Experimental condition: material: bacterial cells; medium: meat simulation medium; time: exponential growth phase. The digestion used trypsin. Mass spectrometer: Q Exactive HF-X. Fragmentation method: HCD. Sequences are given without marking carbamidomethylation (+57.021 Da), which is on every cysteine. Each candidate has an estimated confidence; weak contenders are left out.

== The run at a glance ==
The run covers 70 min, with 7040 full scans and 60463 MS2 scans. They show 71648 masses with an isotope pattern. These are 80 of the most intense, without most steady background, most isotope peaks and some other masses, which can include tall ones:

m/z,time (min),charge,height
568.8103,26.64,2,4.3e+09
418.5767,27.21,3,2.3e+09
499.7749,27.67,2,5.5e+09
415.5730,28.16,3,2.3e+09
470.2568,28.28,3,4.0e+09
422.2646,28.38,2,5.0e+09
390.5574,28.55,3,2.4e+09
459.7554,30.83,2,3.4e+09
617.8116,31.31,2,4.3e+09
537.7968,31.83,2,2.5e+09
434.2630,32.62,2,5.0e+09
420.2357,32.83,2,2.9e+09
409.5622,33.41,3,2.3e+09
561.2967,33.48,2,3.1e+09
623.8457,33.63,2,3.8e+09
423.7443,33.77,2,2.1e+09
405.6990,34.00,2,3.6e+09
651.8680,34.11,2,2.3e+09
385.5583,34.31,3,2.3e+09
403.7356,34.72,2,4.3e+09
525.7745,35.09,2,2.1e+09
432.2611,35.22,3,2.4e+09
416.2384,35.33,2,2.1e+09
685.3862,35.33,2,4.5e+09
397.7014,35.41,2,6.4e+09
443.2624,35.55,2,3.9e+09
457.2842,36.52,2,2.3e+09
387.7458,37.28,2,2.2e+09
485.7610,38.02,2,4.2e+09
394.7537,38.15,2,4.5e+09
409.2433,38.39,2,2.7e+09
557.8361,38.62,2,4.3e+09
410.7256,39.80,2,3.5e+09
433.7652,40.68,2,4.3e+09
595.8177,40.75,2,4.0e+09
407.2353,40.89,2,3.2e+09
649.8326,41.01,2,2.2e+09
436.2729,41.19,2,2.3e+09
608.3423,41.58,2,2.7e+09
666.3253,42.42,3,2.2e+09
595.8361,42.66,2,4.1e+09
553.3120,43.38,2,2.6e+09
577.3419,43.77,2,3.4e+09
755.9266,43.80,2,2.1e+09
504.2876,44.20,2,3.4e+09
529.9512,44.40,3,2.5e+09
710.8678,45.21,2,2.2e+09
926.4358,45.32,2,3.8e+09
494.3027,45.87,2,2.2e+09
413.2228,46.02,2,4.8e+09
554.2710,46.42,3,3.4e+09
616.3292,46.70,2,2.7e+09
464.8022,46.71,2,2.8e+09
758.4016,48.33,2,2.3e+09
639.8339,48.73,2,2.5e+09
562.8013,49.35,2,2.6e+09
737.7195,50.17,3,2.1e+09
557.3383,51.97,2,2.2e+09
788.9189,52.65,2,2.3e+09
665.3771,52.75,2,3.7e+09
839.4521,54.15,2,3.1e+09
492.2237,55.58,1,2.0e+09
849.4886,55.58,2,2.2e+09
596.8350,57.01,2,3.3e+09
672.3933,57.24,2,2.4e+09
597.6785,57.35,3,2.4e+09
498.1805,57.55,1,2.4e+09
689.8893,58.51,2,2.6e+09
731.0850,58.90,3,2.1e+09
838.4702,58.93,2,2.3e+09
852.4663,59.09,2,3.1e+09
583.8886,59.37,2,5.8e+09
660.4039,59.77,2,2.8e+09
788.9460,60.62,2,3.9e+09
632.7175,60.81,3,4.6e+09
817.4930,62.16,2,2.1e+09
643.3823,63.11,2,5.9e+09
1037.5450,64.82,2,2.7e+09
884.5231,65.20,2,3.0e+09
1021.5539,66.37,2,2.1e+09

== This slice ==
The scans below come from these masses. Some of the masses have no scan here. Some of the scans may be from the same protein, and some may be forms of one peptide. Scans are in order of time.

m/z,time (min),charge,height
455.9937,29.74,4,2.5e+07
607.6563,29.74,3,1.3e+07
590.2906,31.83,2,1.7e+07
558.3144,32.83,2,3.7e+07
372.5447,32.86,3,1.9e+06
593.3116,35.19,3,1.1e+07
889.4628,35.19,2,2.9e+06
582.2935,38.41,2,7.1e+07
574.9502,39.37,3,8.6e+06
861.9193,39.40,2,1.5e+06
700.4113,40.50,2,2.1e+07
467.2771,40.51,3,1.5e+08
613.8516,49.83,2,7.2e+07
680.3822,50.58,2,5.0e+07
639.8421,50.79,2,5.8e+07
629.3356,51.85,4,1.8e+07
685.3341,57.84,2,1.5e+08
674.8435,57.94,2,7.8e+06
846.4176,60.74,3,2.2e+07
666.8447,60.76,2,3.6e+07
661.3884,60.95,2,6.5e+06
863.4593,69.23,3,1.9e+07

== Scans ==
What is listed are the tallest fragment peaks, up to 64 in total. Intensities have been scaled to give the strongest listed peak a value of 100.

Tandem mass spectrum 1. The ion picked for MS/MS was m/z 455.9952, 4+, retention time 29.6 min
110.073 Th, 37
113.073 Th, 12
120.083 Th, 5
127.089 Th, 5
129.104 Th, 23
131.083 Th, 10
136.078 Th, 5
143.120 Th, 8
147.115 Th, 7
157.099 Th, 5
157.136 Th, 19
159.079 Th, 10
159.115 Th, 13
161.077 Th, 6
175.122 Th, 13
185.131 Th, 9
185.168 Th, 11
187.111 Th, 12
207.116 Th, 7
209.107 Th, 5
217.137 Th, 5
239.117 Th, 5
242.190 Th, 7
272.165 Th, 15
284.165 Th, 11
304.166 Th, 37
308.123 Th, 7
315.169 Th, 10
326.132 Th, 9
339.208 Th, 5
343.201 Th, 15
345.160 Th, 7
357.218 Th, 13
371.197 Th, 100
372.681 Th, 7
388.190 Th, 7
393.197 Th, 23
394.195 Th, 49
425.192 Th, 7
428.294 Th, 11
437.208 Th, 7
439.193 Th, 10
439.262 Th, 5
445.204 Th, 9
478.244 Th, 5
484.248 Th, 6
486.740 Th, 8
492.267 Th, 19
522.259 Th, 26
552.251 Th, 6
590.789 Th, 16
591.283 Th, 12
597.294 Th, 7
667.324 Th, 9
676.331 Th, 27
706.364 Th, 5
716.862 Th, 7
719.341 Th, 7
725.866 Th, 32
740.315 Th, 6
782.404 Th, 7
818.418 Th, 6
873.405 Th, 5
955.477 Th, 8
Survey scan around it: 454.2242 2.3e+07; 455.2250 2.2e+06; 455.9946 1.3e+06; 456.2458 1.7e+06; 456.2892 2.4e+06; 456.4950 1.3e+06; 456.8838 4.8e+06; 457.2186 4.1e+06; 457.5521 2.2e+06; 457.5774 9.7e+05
Assignments: y1+ at 175.12 | y2+ at 304.17 | y5+ at 591.28 | y6+ at 719.34 | y7+ at 818.42 | y8+ at 955.48 | y8++ at 478.24 | y10++ at 597.29 | y12++ at 676.33 | y13++ at 725.87 | y13+++ at 484.25 | y14++ at 782.40 | b2+ at 187.11 | y12-H2O++ at 667.32 | y13-H2O++ at 716.86 | a2+ at 159.12 | SAI internal at 272.17 | imm. H at 110.07
Candidate: VSAIVGTHTHVQTADER (near certain)
Protein: 2'3' and 3'5' cyclic nucleotide monophosphates phosphodiesterase involved in biofilm formation (pdeB, A0A1D2KHD5)
Likely also present: GMHAVEDHVMSR (3+), giving b3+ at 326.13 | y3+ at 393.20 | y4+ at 492.27 | b7+ at 740.32 | y7+ at 873.41

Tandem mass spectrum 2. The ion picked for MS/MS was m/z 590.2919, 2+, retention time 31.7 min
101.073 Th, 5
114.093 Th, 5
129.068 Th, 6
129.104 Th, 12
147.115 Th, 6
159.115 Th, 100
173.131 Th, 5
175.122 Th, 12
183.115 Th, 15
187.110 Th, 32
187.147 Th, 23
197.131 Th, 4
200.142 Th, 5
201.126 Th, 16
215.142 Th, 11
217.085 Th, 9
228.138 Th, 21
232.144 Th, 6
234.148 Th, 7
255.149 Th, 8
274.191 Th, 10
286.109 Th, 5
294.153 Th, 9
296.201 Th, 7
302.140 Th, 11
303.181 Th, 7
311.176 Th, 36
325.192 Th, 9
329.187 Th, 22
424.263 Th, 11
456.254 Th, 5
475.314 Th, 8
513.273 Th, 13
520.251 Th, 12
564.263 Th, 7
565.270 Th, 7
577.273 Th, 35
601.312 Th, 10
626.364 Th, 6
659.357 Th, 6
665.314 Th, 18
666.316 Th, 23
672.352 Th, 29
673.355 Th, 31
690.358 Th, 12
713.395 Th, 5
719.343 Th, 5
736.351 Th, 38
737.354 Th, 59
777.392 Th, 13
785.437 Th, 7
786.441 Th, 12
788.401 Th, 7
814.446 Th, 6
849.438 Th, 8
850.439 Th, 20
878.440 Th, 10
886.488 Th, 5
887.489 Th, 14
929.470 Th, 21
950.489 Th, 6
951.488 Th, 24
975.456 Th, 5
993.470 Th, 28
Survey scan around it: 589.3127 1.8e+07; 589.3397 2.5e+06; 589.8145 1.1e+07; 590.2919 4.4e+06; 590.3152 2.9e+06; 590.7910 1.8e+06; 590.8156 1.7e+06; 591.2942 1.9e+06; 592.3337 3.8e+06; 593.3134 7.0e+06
Assignments: y1+ at 147.12 | y2+ at 294.15 | y4+ at 520.25 | y5+ at 577.27 | y6+ at 690.36 | y7+ at 777.39 | y8+ at 878.44 | y9+ at 993.47 | b2+ at 187.11 | b3+ at 302.14 | y1-H2O+ at 129.10 | y4-CH4SO+ at 456.25 | y5-CH4SO+ at 513.27 | y6-CH4SO+ at 626.36 | y6-H2O+ at 672.35 | y7-CH4SO+ at 713.40 | y8-CH4SO+ at 814.45 | y9-CH4SO+ at 929.47 | y9-H2O+ at 975.46 | a2+ at 159.12
Candidate: SVDTSLGPEM(+15.99)K (near certain)
Protein: Carbamoyl phosphate synthase large chain (carB, A0A1D2LXX8)

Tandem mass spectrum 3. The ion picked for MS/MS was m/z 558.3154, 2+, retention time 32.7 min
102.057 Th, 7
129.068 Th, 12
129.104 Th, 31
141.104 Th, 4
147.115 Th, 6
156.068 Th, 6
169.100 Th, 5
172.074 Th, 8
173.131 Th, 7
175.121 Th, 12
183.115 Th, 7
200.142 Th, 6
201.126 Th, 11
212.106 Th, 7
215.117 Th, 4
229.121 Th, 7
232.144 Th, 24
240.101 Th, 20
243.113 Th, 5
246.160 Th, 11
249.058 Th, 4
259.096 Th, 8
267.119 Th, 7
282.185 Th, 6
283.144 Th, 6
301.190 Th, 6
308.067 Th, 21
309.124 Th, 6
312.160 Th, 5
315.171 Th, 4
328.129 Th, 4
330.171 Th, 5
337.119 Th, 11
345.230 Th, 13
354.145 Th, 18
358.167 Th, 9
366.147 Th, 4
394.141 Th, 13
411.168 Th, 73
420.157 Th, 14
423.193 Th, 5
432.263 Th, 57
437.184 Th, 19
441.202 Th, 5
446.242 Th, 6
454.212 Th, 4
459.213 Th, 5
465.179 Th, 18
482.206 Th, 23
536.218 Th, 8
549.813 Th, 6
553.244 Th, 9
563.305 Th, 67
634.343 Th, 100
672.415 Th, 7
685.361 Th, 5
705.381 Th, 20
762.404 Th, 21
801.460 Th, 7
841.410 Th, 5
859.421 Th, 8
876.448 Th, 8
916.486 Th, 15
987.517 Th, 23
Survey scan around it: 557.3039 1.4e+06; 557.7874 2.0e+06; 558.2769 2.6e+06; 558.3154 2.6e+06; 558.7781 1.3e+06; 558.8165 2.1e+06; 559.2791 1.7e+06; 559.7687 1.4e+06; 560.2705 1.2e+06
Assignments: y1+ at 175.12 | y2+ at 246.16 | y4+ at 446.24 | y6+ at 672.42 | y7+ at 801.46 | y8+ at 916.49 | y9+ at 987.52 | b2+ at 200.14 | b3+ at 315.17 | b2-NH3+ at 183.12 | imm. E at 102.06
Candidate: KADELIAEAR (very likely)
Protein: 2'3' and 3'5' cyclic nucleotide monophosphates phosphodiesterase involved in biofilm formation (pdeB, A0A1D2KHD5)

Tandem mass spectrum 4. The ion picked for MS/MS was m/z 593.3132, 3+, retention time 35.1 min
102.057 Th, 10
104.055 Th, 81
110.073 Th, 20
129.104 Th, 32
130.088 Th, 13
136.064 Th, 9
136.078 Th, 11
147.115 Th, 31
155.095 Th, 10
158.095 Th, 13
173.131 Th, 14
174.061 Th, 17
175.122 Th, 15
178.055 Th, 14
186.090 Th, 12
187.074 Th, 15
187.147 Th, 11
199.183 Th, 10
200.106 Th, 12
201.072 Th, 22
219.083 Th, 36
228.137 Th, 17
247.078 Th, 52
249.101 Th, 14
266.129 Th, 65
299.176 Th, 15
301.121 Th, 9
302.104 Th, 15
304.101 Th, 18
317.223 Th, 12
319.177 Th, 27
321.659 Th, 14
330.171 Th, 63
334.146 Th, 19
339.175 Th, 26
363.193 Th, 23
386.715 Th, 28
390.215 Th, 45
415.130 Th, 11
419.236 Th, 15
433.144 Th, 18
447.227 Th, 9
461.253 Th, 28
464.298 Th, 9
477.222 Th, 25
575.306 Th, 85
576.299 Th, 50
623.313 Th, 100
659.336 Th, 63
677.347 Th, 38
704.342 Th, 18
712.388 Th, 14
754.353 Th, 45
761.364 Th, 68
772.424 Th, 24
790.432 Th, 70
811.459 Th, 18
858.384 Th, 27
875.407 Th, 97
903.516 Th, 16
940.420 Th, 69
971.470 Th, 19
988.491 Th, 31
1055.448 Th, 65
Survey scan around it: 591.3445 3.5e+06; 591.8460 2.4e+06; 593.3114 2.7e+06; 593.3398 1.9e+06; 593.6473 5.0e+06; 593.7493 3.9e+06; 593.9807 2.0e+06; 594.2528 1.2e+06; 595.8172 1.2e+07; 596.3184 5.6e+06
Assignments: y1+ at 175.12 | y3+ at 319.18 | y4+ at 390.22 | y5+ at 461.25 | y7+ at 704.34 | y8+ at 761.36 | y9+ at 875.41 | y10+ at 988.49 | b2+ at 266.13 | b4+ at 477.22 | b5+ at 576.30 | b6+ at 677.35 | b6++ at 339.18 | b7+ at 790.43 | b8+ at 903.52 | b12++ at 659.34 | y1-NH3+ at 158.10 | y9-NH3+ at 858.38 | y10-NH3+ at 971.47 | b2-NH3+ at 249.10 | b6-H2O++ at 330.17 | b7-H2O+ at 772.42 | b7-H2O++ at 386.72 | NA internal at 186.09 | GE internal at 187.07 | IN internal at 228.14 | NGE internal at 301.12 | imm. E at 102.06 | imm. H at 110.07
Candidate: HQPNVTIINGENAASGR (near certain)
Protein: 2'3' and 3'5' cyclic nucleotide monophosphates phosphodiesterase involved in biofilm formation (pdeB, A0A1D2KHD5)
Likely also present: MDGEMPYTDK (2+), giving y1+ at 147.12 | b2+ at 247.08 | b3+ at 304.10 | y3+ at 363.19 | b4+ at 433.14 | y5+ at 623.31 | y6+ at 754.35 | y8+ at 940.42 | y9+ at 1055.45

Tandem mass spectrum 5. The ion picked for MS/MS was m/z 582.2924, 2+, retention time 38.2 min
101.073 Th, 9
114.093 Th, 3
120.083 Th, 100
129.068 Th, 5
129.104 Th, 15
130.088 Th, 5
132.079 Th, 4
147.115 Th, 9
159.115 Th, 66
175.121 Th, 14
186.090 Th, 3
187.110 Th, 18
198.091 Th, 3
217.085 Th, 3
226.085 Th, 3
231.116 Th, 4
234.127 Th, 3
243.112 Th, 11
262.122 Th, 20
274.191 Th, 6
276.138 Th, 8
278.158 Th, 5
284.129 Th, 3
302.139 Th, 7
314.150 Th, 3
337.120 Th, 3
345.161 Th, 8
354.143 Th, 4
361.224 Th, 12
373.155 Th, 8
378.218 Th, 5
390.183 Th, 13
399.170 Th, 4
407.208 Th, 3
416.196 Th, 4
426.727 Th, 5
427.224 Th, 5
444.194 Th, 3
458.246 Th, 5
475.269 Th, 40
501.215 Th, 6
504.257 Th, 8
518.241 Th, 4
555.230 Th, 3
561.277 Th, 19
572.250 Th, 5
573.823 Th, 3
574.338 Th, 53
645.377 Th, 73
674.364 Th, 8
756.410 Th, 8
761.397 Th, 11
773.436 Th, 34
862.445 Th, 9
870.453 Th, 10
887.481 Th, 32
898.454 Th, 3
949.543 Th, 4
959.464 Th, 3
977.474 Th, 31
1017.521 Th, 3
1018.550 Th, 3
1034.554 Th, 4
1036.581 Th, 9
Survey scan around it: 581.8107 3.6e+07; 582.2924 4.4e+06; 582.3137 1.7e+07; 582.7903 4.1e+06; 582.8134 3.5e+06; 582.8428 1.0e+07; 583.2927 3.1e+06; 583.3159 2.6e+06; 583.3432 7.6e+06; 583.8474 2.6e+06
Compared with scan 2, the neutral mass is about 16.00 Da lighter. The peaks in common include that scan's b2+, b3+ and y1+. Moved by the same mass: scan 2's y2+ to 278.16, y4+ to 504.26, y5+ to 561.28, y6+ to 674.36, y7+ to 761.40.
Assignments: y1+ at 147.12 | y2+ at 278.16 | y4+ at 504.26 | y5+ at 561.28 | y6+ at 674.36 | y7+ at 761.40 | y8+ at 862.45 | y9+ at 977.47 | b2+ at 187.11 | b3+ at 302.14 | y1-H2O+ at 129.10 | y1-NH3+ at 130.09 | y9-H2O+ at 959.46 | b3-H2O+ at 284.13 | a2+ at 159.12
Candidate: SVDTSLGPEMK (near certain)
Protein: Carbamoyl phosphate synthase large chain (carB, A0A1D2LXX8)
Likely also present: GAFNQAVNSVR (2+), giving b2+ at 129.07 | y1+ at 175.12 | y2+ at 274.19 | b3+ at 276.14 | y3+ at 361.22 | b4+ at 390.18 | y4+ at 475.27 | b5+ at 518.24 | y5+ at 574.34 | y6+ at 645.38 | y7+ at 773.44 | y8+ at 887.48 | y9+ at 1034.55

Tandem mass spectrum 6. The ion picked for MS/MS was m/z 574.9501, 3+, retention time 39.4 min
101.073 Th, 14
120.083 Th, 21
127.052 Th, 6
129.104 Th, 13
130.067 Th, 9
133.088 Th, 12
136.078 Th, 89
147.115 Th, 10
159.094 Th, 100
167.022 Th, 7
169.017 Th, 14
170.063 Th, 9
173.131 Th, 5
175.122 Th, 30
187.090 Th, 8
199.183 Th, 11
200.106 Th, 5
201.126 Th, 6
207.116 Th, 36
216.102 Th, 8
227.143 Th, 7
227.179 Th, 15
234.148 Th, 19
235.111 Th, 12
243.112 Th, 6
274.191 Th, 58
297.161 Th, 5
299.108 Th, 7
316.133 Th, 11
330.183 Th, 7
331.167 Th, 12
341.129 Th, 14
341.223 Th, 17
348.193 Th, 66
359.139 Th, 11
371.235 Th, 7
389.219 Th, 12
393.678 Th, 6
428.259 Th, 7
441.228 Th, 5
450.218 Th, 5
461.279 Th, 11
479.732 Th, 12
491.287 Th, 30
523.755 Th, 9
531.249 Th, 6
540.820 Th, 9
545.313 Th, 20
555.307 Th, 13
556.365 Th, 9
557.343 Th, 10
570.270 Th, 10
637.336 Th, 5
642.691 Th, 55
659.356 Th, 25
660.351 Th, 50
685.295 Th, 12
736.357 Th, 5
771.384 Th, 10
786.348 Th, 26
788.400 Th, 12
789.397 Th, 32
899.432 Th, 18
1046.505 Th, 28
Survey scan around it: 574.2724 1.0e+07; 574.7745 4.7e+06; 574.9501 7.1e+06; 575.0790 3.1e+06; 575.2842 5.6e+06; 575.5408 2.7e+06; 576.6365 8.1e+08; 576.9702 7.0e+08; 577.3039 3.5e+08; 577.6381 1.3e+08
Assignments: y1+ at 175.12 | y3+ at 441.23 | y4+ at 570.27 | y5+ at 685.30 | y6+ at 786.35 | y6++ at 393.68 | y7+ at 899.43 | y7++ at 450.22 | y8+ at 1046.51 | y8++ at 523.76 | b2+ at 235.11 | y12-NH3++ at 736.36 | y13-H2O++ at 771.38 | a2+ at 207.12 | TVFL internal at 461.28 | imm. Q at 101.07 | imm. F at 120.08 | imm. Y at 136.08
Candidate: YAQNTVFLTDEHER (near certain)
Protein: S9 family serine peptidase (CNY62_04980, A0A1D2L570)
Likely also present: GDWENGVDVR (2+), giving y2+ at 274.19 | b3+ at 359.14 | y3+ at 389.22 | y5+ at 545.31 | y6+ at 659.36 | y7+ at 788.40

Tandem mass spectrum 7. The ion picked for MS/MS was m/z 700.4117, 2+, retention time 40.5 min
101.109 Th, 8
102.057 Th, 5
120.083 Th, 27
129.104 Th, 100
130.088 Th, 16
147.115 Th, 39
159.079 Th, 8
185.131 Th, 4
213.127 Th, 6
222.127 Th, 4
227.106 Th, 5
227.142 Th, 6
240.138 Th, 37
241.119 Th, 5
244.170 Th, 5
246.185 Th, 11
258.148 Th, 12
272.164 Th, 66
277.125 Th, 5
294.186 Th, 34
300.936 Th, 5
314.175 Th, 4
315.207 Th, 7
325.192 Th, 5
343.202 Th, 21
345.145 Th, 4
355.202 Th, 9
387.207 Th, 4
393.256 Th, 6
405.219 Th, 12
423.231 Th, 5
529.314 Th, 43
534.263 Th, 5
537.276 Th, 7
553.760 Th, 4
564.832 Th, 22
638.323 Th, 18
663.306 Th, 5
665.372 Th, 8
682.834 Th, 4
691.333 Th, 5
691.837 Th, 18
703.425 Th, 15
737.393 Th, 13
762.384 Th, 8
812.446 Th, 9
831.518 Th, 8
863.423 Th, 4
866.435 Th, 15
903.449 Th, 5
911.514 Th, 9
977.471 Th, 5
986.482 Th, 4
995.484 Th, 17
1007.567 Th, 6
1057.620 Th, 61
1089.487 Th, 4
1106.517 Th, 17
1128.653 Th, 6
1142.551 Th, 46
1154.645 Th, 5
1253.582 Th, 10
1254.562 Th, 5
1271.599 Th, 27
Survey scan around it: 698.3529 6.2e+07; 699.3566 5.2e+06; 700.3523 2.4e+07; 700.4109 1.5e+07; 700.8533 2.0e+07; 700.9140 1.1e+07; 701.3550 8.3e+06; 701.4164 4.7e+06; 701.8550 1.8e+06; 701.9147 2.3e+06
Assignments: y1+ at 147.12 | y2+ at 246.19 | y3+ at 393.26 | y6+ at 703.43 | y7+ at 831.52 | y9+ at 1057.62 | y9++ at 529.31 | y10+ at 1128.65 | y10++ at 564.83 | b2+ at 159.08 | b3+ at 272.16 | b4+ at 343.20 | b10+ at 1007.57 | b11+ at 1154.65 | y1-H2O+ at 129.10 | y1-NH3+ at 130.09 | b4-H2O+ at 325.19 | a3+ at 244.17 | a4+ at 315.21 | PEK internal at 355.20 | PEKPNV internal at 665.37 | imm. K at 101.11 | imm. E at 102.06 | imm. F at 120.08
Candidate: TGLAPEKPNVFVK (near certain)
Protein: Carbamoyl phosphate synthase large chain (carB, A0A1D2LXX8)
Likely also present: KEFEEVTNEFK (2+), giving b2+ at 258.15 | y2+ at 294.19 | b3+ at 405.22 | y3+ at 423.23 | b4+ at 534.26 | y4+ at 537.28 | y5+ at 638.32 | b5+ at 663.31 | y6+ at 737.39 | b6+ at 762.38 | b7+ at 863.42 | y7+ at 866.44 | b8+ at 977.47 | y8+ at 995.48 | b9+ at 1106.52 | y9+ at 1142.55 | b10+ at 1253.58 | y10+ at 1271.60

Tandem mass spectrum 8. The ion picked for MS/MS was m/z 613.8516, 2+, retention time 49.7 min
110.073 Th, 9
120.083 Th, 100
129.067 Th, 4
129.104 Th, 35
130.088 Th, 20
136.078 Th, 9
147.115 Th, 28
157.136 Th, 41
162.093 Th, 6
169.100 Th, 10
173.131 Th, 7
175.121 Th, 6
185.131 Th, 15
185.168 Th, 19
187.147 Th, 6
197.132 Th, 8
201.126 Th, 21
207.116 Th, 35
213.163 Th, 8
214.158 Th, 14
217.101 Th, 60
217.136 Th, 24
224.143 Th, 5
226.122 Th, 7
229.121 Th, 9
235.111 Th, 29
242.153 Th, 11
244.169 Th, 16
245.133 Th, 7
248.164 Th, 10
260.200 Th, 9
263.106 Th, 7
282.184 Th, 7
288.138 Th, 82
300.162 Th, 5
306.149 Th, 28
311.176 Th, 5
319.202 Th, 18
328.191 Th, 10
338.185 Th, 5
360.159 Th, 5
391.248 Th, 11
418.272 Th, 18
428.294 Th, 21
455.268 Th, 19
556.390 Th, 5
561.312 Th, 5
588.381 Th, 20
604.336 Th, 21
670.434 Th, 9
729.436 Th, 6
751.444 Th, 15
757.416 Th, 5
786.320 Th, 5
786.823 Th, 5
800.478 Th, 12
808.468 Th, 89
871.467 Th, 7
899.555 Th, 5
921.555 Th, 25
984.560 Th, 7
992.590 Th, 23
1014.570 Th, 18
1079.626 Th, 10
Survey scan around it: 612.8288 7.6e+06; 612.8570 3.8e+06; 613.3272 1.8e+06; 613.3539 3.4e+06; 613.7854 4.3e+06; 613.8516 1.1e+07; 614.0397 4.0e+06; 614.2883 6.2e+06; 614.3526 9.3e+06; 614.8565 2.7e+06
Assignments: y1+ at 147.12 | y2+ at 248.16 | y3+ at 319.20 | y4+ at 418.27 | y6+ at 588.38 | y7+ at 751.44 | y8+ at 808.47 | y9+ at 921.56 | y10+ at 992.59 | y11+ at 1079.63 | b2+ at 235.11 | b3+ at 306.15 | y1-H2O+ at 129.10 | y1-NH3+ at 130.09 | b2-H2O+ at 217.10 | b3-H2O+ at 288.14 | a2+ at 207.12 | AI-CO internal at 157.14 | AI internal at 185.13 | AIG internal at 242.15 | imm. F at 120.08 | imm. Y at 136.08
Candidate: FSAIGYGIVATK (near certain)
Protein: Carbamoyl phosphate synthase large chain (carB, A0A1D2LXX8)
Likely also present: LVDVAQDVIVR (2+), giving y1+ at 175.12 | b2+ at 213.16 | b3+ at 328.19 | y6+ at 729.44 | y7+ at 800.48 | y9+ at 1014.57

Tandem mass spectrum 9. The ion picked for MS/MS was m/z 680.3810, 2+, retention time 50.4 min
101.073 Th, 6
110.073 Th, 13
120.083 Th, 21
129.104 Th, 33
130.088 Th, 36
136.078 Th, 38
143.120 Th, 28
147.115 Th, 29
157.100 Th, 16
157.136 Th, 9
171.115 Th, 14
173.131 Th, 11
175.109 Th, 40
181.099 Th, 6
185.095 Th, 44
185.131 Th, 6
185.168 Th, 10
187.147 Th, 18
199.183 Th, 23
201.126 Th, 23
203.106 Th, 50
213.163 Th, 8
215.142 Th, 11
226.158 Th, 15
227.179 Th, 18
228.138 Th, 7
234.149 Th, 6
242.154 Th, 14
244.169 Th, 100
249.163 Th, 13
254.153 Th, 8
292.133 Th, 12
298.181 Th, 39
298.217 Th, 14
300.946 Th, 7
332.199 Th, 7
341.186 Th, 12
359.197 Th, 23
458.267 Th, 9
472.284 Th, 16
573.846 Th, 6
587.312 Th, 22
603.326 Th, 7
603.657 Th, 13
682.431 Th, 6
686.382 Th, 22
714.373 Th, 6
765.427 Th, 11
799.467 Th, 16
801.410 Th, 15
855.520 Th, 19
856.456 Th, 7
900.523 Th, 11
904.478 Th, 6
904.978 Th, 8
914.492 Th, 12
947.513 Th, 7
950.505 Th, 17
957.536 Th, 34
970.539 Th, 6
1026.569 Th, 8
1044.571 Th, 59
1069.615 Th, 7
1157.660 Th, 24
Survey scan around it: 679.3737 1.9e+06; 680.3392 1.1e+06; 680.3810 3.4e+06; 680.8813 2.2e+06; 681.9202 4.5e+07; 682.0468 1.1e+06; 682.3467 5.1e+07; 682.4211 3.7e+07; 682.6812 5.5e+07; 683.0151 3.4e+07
Assignments: y1+ at 147.12 | y2+ at 244.17 | y3+ at 359.20 | y4+ at 472.28 | y5+ at 587.31 | y6+ at 686.38 | y7+ at 799.47 | y8+ at 900.52 | y9+ at 957.54 | y10+ at 1044.57 | y11+ at 1157.66 | b2+ at 203.11 | y1-H2O+ at 129.10 | y1-NH3+ at 130.09 | y2-H2O+ at 226.16 | y3-H2O+ at 341.19 | y10-H2O+ at 1026.57 | b2-H2O+ at 185.10 | b3-H2O+ at 298.18 | a2+ at 175.11 | LS-CO internal at 173.13 | LV-CO internal at 185.17 | TL-CO internal at 187.15 | LS internal at 201.13 | LV internal at 213.16 | TL internal at 215.14
Candidate: TTLSGTLVDIDPK (near certain)
Protein: 2'3' and 3'5' cyclic nucleotide monophosphates phosphodiesterase involved in biofilm formation (pdeB, A0A1D2KHD5)

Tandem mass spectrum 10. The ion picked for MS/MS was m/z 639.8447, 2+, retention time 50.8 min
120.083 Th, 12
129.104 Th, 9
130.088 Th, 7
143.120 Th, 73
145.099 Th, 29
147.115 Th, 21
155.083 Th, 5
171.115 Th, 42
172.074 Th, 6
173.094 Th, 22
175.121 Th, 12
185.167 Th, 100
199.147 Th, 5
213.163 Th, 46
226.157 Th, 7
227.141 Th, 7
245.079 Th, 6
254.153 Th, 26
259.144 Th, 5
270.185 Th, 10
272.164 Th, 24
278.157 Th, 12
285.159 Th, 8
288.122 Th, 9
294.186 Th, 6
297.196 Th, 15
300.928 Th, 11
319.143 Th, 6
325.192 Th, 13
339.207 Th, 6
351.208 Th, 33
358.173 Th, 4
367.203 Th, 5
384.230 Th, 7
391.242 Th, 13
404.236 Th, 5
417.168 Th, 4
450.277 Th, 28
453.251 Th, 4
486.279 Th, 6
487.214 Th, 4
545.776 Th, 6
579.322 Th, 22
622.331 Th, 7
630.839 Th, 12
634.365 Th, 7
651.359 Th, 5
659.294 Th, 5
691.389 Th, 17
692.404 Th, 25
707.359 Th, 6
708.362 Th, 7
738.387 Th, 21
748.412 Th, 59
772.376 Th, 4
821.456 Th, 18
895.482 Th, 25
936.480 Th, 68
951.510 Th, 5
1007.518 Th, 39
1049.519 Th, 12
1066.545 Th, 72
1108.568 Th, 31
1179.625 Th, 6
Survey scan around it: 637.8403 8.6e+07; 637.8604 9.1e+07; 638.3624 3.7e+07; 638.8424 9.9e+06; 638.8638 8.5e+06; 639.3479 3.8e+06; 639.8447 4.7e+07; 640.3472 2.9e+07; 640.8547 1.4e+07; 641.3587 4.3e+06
Assignments: y1+ at 147.12 | y2+ at 294.19 | y3+ at 351.21 | y4+ at 450.28 | y5+ at 579.32 | y6+ at 692.40 | y7+ at 821.46 | y8+ at 936.48 | y9+ at 1007.52 | y10+ at 1108.57 | b2+ at 171.12 | b3+ at 272.16 | y1-H2O+ at 129.10 | y1-NH3+ at 130.09 | b3-H2O+ at 254.15 | b4-H2O+ at 325.19 | a2+ at 143.12 | p-H2O++ at 630.84 | TA-CO internal at 145.10 | TA-H2O internal at 155.08 | TA internal at 173.09 | DE internal at 245.08 | TAD internal at 288.12 | TADE internal at 417.17 | DEIE internal at 487.21 | imm. F at 120.08
Candidate: GLTADEIEVGFK (near certain)
Protein: Tyrosine--tRNA ligase (tyrS, A0A1D2LXI2)

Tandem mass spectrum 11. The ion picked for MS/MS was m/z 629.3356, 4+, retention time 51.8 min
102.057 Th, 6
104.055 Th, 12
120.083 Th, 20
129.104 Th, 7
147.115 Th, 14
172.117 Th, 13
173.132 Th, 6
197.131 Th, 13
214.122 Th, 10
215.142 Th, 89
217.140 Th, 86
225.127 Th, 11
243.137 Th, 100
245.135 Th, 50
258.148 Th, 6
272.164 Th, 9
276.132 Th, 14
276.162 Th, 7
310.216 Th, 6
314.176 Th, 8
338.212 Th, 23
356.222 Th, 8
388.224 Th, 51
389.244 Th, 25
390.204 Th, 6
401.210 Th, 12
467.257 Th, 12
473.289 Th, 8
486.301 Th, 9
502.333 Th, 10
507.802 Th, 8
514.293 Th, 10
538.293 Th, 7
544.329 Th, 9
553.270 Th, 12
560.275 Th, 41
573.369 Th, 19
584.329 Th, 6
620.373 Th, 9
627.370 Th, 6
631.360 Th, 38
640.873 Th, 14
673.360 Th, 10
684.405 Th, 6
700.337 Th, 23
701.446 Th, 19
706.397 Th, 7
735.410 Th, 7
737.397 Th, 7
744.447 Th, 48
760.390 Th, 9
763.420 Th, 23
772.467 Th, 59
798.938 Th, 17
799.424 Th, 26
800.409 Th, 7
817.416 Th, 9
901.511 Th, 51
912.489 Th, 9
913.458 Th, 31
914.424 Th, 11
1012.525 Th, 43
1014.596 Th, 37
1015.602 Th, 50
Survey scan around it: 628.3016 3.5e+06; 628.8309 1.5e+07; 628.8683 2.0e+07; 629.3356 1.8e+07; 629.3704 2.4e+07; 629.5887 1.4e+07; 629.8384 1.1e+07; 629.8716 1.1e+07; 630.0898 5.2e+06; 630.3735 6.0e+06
Assignments: y1+ at 147.12 | y4+ at 388.22 | y6+ at 560.28 | y7+ at 673.36 | y8+ at 760.39 | y9+ at 817.42 | b10++ at 584.33 | b11++ at 640.87 | b12++ at 706.40 | b14++ at 763.42 | b15++ at 798.94 | y1-H2O+ at 129.10 | b18-H2O++ at 912.49 | imm. M at 104.06 | imm. F at 120.08
Candidate: FQLAGHRPIFLMGGATGSIGDPSGK (near certain)
Protein: Tyrosine--tRNA ligase (tyrS, A0A1D2LXI2)

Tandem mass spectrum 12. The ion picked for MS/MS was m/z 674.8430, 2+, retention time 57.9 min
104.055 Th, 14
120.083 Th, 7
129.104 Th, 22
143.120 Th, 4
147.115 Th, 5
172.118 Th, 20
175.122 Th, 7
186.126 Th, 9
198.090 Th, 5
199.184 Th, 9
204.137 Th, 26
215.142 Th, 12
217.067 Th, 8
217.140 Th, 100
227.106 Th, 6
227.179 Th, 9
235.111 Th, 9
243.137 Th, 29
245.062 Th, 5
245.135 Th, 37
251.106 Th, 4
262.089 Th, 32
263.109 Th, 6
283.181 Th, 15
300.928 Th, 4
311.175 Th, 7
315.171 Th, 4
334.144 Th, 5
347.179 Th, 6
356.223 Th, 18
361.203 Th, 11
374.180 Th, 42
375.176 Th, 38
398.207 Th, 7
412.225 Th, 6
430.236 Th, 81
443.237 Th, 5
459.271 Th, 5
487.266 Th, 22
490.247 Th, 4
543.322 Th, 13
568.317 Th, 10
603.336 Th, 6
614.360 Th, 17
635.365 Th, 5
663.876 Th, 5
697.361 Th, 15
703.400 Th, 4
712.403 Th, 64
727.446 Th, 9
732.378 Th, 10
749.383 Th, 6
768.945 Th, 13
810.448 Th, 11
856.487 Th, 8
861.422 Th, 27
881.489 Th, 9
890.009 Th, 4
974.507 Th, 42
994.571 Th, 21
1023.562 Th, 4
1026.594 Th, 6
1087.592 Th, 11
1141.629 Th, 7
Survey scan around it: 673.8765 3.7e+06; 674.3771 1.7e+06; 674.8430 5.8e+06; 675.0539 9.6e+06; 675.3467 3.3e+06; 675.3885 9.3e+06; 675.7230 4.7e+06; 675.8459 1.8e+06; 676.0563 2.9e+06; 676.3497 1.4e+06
Assignments: y1+ at 175.12 | y2+ at 361.20 | y3+ at 490.25 | y4+ at 603.34 | y5+ at 732.38 | y6+ at 861.42 | y7+ at 974.51 | y8+ at 1087.59 | b2+ at 262.09 | b3+ at 375.18 | b2-CH4SO+ at 198.09 | b2-NH3+ at 245.06 | b3-CH4SO+ at 311.18 | a3+ at 347.18 | IIE internal at 356.22 | imm. M at 104.06
Candidate: M(+15.99)NIIEELEWR (near certain)
Protein: Tyrosine--tRNA ligase (tyrS, A0A1D2LXI2)
Likely also present: MIELLPGKDGLEIALPEGK (3+), giving y1+ at 147.12 | y2+ at 204.14 | b2+ at 245.14 | b3+ at 374.18 | y4+ at 430.24 | b4+ at 487.27 | y5+ at 543.32 | y6+ at 614.36 | y7+ at 727.45 | y8+ at 856.49 | y10+ at 1026.59 | y11+ at 1141.63

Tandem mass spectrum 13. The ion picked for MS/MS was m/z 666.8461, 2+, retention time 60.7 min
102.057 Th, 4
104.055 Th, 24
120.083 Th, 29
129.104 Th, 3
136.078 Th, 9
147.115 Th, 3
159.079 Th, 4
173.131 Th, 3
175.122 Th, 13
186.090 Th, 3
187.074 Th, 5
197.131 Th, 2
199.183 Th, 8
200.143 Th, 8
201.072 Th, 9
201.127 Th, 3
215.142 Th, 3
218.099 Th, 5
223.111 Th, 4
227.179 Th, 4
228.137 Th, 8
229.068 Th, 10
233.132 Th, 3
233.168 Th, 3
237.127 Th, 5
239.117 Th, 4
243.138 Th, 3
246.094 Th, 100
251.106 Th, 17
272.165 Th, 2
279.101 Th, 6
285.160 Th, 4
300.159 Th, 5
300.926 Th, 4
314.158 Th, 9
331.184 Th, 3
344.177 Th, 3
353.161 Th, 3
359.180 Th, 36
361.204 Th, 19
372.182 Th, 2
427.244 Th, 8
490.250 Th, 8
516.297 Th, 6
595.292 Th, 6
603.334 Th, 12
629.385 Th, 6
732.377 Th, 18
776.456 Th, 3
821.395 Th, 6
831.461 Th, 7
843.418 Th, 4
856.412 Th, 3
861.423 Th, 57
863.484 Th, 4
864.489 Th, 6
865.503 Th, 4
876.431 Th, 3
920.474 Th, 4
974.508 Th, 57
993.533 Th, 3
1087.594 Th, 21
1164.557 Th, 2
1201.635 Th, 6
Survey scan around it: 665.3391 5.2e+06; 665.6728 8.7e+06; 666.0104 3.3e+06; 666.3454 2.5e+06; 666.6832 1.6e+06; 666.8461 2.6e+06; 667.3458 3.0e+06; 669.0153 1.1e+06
Compared with scan 12, this peptide measures about 15.99 Da lighter. Shared peaks include scan 12's y1+, y2+, y3+, y4+, y5+, y6+, y7+ and y8+. Moved by the same mass: that scan's b2+ to 246.09, b3+ to 359.18.
Assignments: y1+ at 175.12 | y2+ at 361.20 | y3+ at 490.25 | y4+ at 603.33 | y5+ at 732.38 | y6+ at 861.42 | y7+ at 974.51 | y8+ at 1087.59 | y9+ at 1201.64 | b2+ at 246.09 | b3+ at 359.18 | y2-NH3+ at 344.18 | y6-H2O+ at 843.42 | b2-NH3+ at 229.07 | a2+ at 218.10 | a3+ at 331.18 | II-CO internal at 199.18 | NI-CO internal at 200.14 | IE-CO internal at 215.14 | II internal at 227.18 | NI internal at 228.14 | IE internal at 243.14 | IEE internal at 372.18 | imm. E at 102.06 | imm. M at 104.06
Candidate: MNIIEELEWR (near certain)
Protein: Tyrosine--tRNA ligase (tyrS, A0A1D2LXI2)
Likely also present: THNLEPYFESFINNLR (3+), giving b2+ at 239.12 | b3+ at 353.16 | y4+ at 516.30 | b5+ at 595.29 | y5+ at 629.39 | y6+ at 776.46 | y7+ at 863.48

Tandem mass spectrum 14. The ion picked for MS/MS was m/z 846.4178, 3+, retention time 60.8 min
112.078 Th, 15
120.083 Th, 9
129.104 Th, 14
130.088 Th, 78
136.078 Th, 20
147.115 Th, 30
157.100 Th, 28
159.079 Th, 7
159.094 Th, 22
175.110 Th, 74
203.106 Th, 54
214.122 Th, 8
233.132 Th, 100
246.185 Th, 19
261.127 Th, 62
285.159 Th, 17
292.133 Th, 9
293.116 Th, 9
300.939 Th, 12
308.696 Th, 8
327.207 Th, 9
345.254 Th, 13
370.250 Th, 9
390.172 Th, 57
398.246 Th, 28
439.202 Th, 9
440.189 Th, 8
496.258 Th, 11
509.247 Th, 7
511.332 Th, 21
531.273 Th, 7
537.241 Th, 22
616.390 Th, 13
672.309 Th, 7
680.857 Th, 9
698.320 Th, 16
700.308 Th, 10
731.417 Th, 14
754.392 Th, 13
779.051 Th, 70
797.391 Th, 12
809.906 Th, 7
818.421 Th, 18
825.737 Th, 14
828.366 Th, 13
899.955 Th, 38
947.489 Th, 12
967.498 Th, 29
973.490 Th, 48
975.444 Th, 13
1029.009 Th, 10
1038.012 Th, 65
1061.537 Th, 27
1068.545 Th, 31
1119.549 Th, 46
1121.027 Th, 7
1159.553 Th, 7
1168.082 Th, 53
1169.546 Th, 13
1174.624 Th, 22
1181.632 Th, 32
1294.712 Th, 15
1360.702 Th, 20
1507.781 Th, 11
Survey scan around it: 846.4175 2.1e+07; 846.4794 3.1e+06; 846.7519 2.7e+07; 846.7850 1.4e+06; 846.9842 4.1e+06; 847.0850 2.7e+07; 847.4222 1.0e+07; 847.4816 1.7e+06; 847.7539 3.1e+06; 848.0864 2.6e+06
Assignments: y1+ at 147.12 | y2+ at 246.19 | y3+ at 345.25 | y5+ at 616.39 | y5++ at 308.70 | y6+ at 731.42 | y8+ at 947.49 | y9+ at 1061.54 | y9++ at 531.27 | y10+ at 1174.62 | y11+ at 1360.70 | y11++ at 680.86 | y12+ at 1507.78 | y12++ at 754.39 | y13++ at 818.42 | y14++ at 899.96 | y15++ at 973.49 | y16++ at 1038.01 | y17++ at 1119.55 | y18++ at 1168.08 | y18+++ at 779.05 | b2+ at 203.11 | y1-H2O+ at 129.10 | y1-NH3+ at 130.09 | y13-NH3++ at 809.91 | y16-H2O++ at 1029.01 | y18-NH3++ at 1159.55 | a2+ at 175.11 | PY-CO internal at 233.13 | PY internal at 261.13 | YQ internal at 292.13 | YE internal at 293.12 | PYE internal at 390.17 | FYQ internal at 439.20 | YEF internal at 440.19 | PYEF internal at 537.24 | PYEFY internal at 700.31 | PYEFYQ internal at 828.37 | imm. F at 120.08 | imm. Y at 136.08 | imm. W at 159.09
Candidate: TTPYEFYQFWLNTDDRDVVK (near certain)
Protein: Tyrosine--tRNA ligase (tyrS, A0A1D2LXI2)
Likely also present: AAAALILTGLVSDGYTR (2+), giving b3+ at 214.12 | b4+ at 285.16 | b5+ at 398.25 | y4+ at 496.26 | b6+ at 511.33 | y6+ at 698.32 | y7+ at 797.39 | y9+ at 967.50 | y10+ at 1068.55 | y11+ at 1181.63 | y12+ at 1294.71

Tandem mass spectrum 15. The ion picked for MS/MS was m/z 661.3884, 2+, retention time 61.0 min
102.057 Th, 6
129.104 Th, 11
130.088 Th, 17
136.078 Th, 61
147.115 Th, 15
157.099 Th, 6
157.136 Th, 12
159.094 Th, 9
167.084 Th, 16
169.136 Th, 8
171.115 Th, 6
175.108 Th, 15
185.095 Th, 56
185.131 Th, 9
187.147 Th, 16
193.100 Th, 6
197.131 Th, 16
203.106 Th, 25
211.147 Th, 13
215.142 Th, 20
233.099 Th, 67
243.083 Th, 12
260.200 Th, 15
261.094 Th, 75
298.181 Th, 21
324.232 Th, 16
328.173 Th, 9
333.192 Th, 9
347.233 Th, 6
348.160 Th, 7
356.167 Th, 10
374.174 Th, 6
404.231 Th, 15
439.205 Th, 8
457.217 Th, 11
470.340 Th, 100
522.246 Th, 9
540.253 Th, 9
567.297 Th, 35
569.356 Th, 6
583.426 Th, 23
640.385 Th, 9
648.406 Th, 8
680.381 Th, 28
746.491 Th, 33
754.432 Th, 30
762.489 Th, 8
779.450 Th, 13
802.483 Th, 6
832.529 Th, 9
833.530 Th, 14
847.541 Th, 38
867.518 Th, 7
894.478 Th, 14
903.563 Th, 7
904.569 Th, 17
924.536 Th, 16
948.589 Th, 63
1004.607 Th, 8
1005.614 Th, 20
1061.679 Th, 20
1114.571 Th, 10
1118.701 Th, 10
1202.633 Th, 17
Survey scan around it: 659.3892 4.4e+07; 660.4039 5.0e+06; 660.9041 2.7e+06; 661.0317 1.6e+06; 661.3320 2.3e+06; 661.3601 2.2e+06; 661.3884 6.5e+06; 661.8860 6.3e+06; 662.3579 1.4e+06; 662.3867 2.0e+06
Assignments: y1+ at 147.12 | y2+ at 260.20 | y4+ at 470.34 | y5+ at 583.43 | y6+ at 746.49 | y7+ at 847.54 | y8+ at 948.59 | y9+ at 1061.68 | b2+ at 261.09 | y1-H2O+ at 129.10 | y1-NH3+ at 130.09 | b2-H2O+ at 243.08 | b3-H2O+ at 356.17 | b4-H2O+ at 457.22 | a1+ at 102.06 | a2+ at 233.10 | TT-CO internal at 175.11 | TT-H2O internal at 185.10 | IT-CO internal at 187.15 | IT-H2O internal at 197.13 | TT internal at 203.11 | LP internal at 211.15 | IT internal at 215.14 | LPL internal at 324.23 | imm. Y at 136.08
Candidate: EMITTYLPLLK (near certain)
Protein: 2'3' and 3'5' cyclic nucleotide monophosphates phosphodiesterase involved in biofilm formation (pdeB, A0A1D2KHD5)
Likely also present: RLGELANLGYDVLYAASR (3+), giving y3+ at 333.19 | y4+ at 404.23 | y5+ at 567.30 | b6+ at 640.39 | y6+ at 680.38 | b7+ at 754.43 | y7+ at 779.45 | b8+ at 867.52 | y8+ at 894.48 | b9+ at 924.54 | y10+ at 1114.57 | b11+ at 1202.63

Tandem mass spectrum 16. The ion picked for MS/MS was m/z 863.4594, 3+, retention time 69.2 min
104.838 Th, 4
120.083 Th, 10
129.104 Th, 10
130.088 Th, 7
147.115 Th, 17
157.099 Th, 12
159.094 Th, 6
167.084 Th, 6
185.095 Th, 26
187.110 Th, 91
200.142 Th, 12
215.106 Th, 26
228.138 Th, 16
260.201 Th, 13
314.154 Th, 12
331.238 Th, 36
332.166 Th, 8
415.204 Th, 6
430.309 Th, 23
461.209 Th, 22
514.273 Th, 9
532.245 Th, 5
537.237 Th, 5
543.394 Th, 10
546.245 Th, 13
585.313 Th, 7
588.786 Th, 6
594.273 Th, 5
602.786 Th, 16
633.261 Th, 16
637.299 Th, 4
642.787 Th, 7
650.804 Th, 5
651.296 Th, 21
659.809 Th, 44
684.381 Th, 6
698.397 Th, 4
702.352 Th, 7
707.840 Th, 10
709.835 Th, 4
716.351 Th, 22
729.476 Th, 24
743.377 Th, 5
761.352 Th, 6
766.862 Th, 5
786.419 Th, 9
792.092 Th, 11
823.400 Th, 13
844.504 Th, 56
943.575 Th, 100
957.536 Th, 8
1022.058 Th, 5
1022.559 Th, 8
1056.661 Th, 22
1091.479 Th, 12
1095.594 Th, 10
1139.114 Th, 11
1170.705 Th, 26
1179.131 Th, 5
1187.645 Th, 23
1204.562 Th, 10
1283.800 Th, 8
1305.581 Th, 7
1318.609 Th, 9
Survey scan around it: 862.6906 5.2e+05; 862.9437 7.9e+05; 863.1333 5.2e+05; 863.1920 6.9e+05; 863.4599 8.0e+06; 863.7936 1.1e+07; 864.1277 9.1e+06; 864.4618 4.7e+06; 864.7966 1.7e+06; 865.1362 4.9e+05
Assignments: y1+ at 147.12 | y2+ at 260.20 | y3+ at 331.24 | y4+ at 430.31 | y5+ at 543.39 | y6+ at 729.48 | y7+ at 844.50 | y8+ at 943.58 | y9+ at 1056.66 | y10+ at 1170.71 | y11+ at 1283.80 | y17++ at 957.54 | y18++ at 1022.06 | y19++ at 1095.59 | y20++ at 1139.11 | y21++ at 1187.65 | y21+++ at 792.09 | b2+ at 215.11 | b12+ at 1305.58 | b13++ at 709.84 | b14++ at 766.86 | b15++ at 823.40 | y1-H2O+ at 129.10 | y1-NH3+ at 130.09 | y21-NH3++ at 1179.13 | a2+ at 187.11 | PS-CO internal at 157.10 | PS-H2O internal at 167.08 | PS internal at 185.10 | LN-CO internal at 200.14 | LN internal at 228.14 | PSF-H2O internal at 314.15 | PSF internal at 332.17 | DWL internal at 415.20 | PSFE internal at 461.21 | IVDW internal at 514.27 | PSFEGD internal at 633.26 | imm. F at 120.08 | imm. W at 159.09 | y18++ isotope at 1022.56
Candidate: DVPSFEGDKNSELNIVDWLVALK (near certain)
Protein: Tyrosine--tRNA ligase (tyrS, A0A1D2LXI2)

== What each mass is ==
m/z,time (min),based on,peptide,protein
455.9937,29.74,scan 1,VSAIVGTHTHVQTADER,pdeB
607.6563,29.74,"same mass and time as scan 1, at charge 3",VSAIVGTHTHVQTADER,pdeB
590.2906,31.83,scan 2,SVDTSLGPEM(+15.99)K,carB
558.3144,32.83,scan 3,KADELIAEAR,pdeB
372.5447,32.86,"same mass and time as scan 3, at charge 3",KADELIAEAR,pdeB
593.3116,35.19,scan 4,HQPNVTIINGENAASGR,pdeB
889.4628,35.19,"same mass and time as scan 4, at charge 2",HQPNVTIINGENAASGR,pdeB
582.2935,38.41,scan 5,SVDTSLGPEMK,carB
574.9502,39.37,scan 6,YAQNTVFLTDEHER,S9 family serine peptidase (A0A1D2L570)
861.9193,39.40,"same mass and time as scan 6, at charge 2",YAQNTVFLTDEHER,S9 family serine peptidase (A0A1D2L570)
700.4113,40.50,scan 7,TGLAPEKPNVFVK,carB
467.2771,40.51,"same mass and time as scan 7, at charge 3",TGLAPEKPNVFVK,carB
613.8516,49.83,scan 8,FSAIGYGIVATK,carB
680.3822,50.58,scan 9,TTLSGTLVDIDPK,pdeB
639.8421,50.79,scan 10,GLTADEIEVGFK,tyrS
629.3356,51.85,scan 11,FQLAGHRPIFLMGGATGSIGDPSGK,tyrS
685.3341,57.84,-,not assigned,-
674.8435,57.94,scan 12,M(+15.99)NIIEELEWR,tyrS
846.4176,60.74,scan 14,TTPYEFYQFWLNTDDRDVVK,tyrS
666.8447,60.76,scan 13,MNIIEELEWR,tyrS
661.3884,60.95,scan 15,EMITTYLPLLK,pdeB
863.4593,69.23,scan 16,DVPSFEGDKNSELNIVDWLVALK,tyrS

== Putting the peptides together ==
- Scans 1, 3, 4, 9 and 15: 5 peptides of 2'3' and 3'5' cyclic nucleotide monophosphates phosphodiesterase involved in biofilm formation (pdeB, A0A1D2KHD5). These scans cover residues 16-26, 29-45, 130-139, 168-184 and 233-245 of its 266 residues.
- Scans 2, 5, 7 and 8: 3 peptides of Carbamoyl phosphate synthase large chain (carB, A0A1D2LXX8). These scans cover residues 872-884, 895-905 and 957-968 of its 1058 residues.
- Scans 10, 11, 12, 13, 14 and 16: 5 peptides of Tyrosine--tRNA ligase (tyrS, A0A1D2LXI2). These scans cover residues 1-10, 58-82, 246-265 and 329-363 of its 420 residues.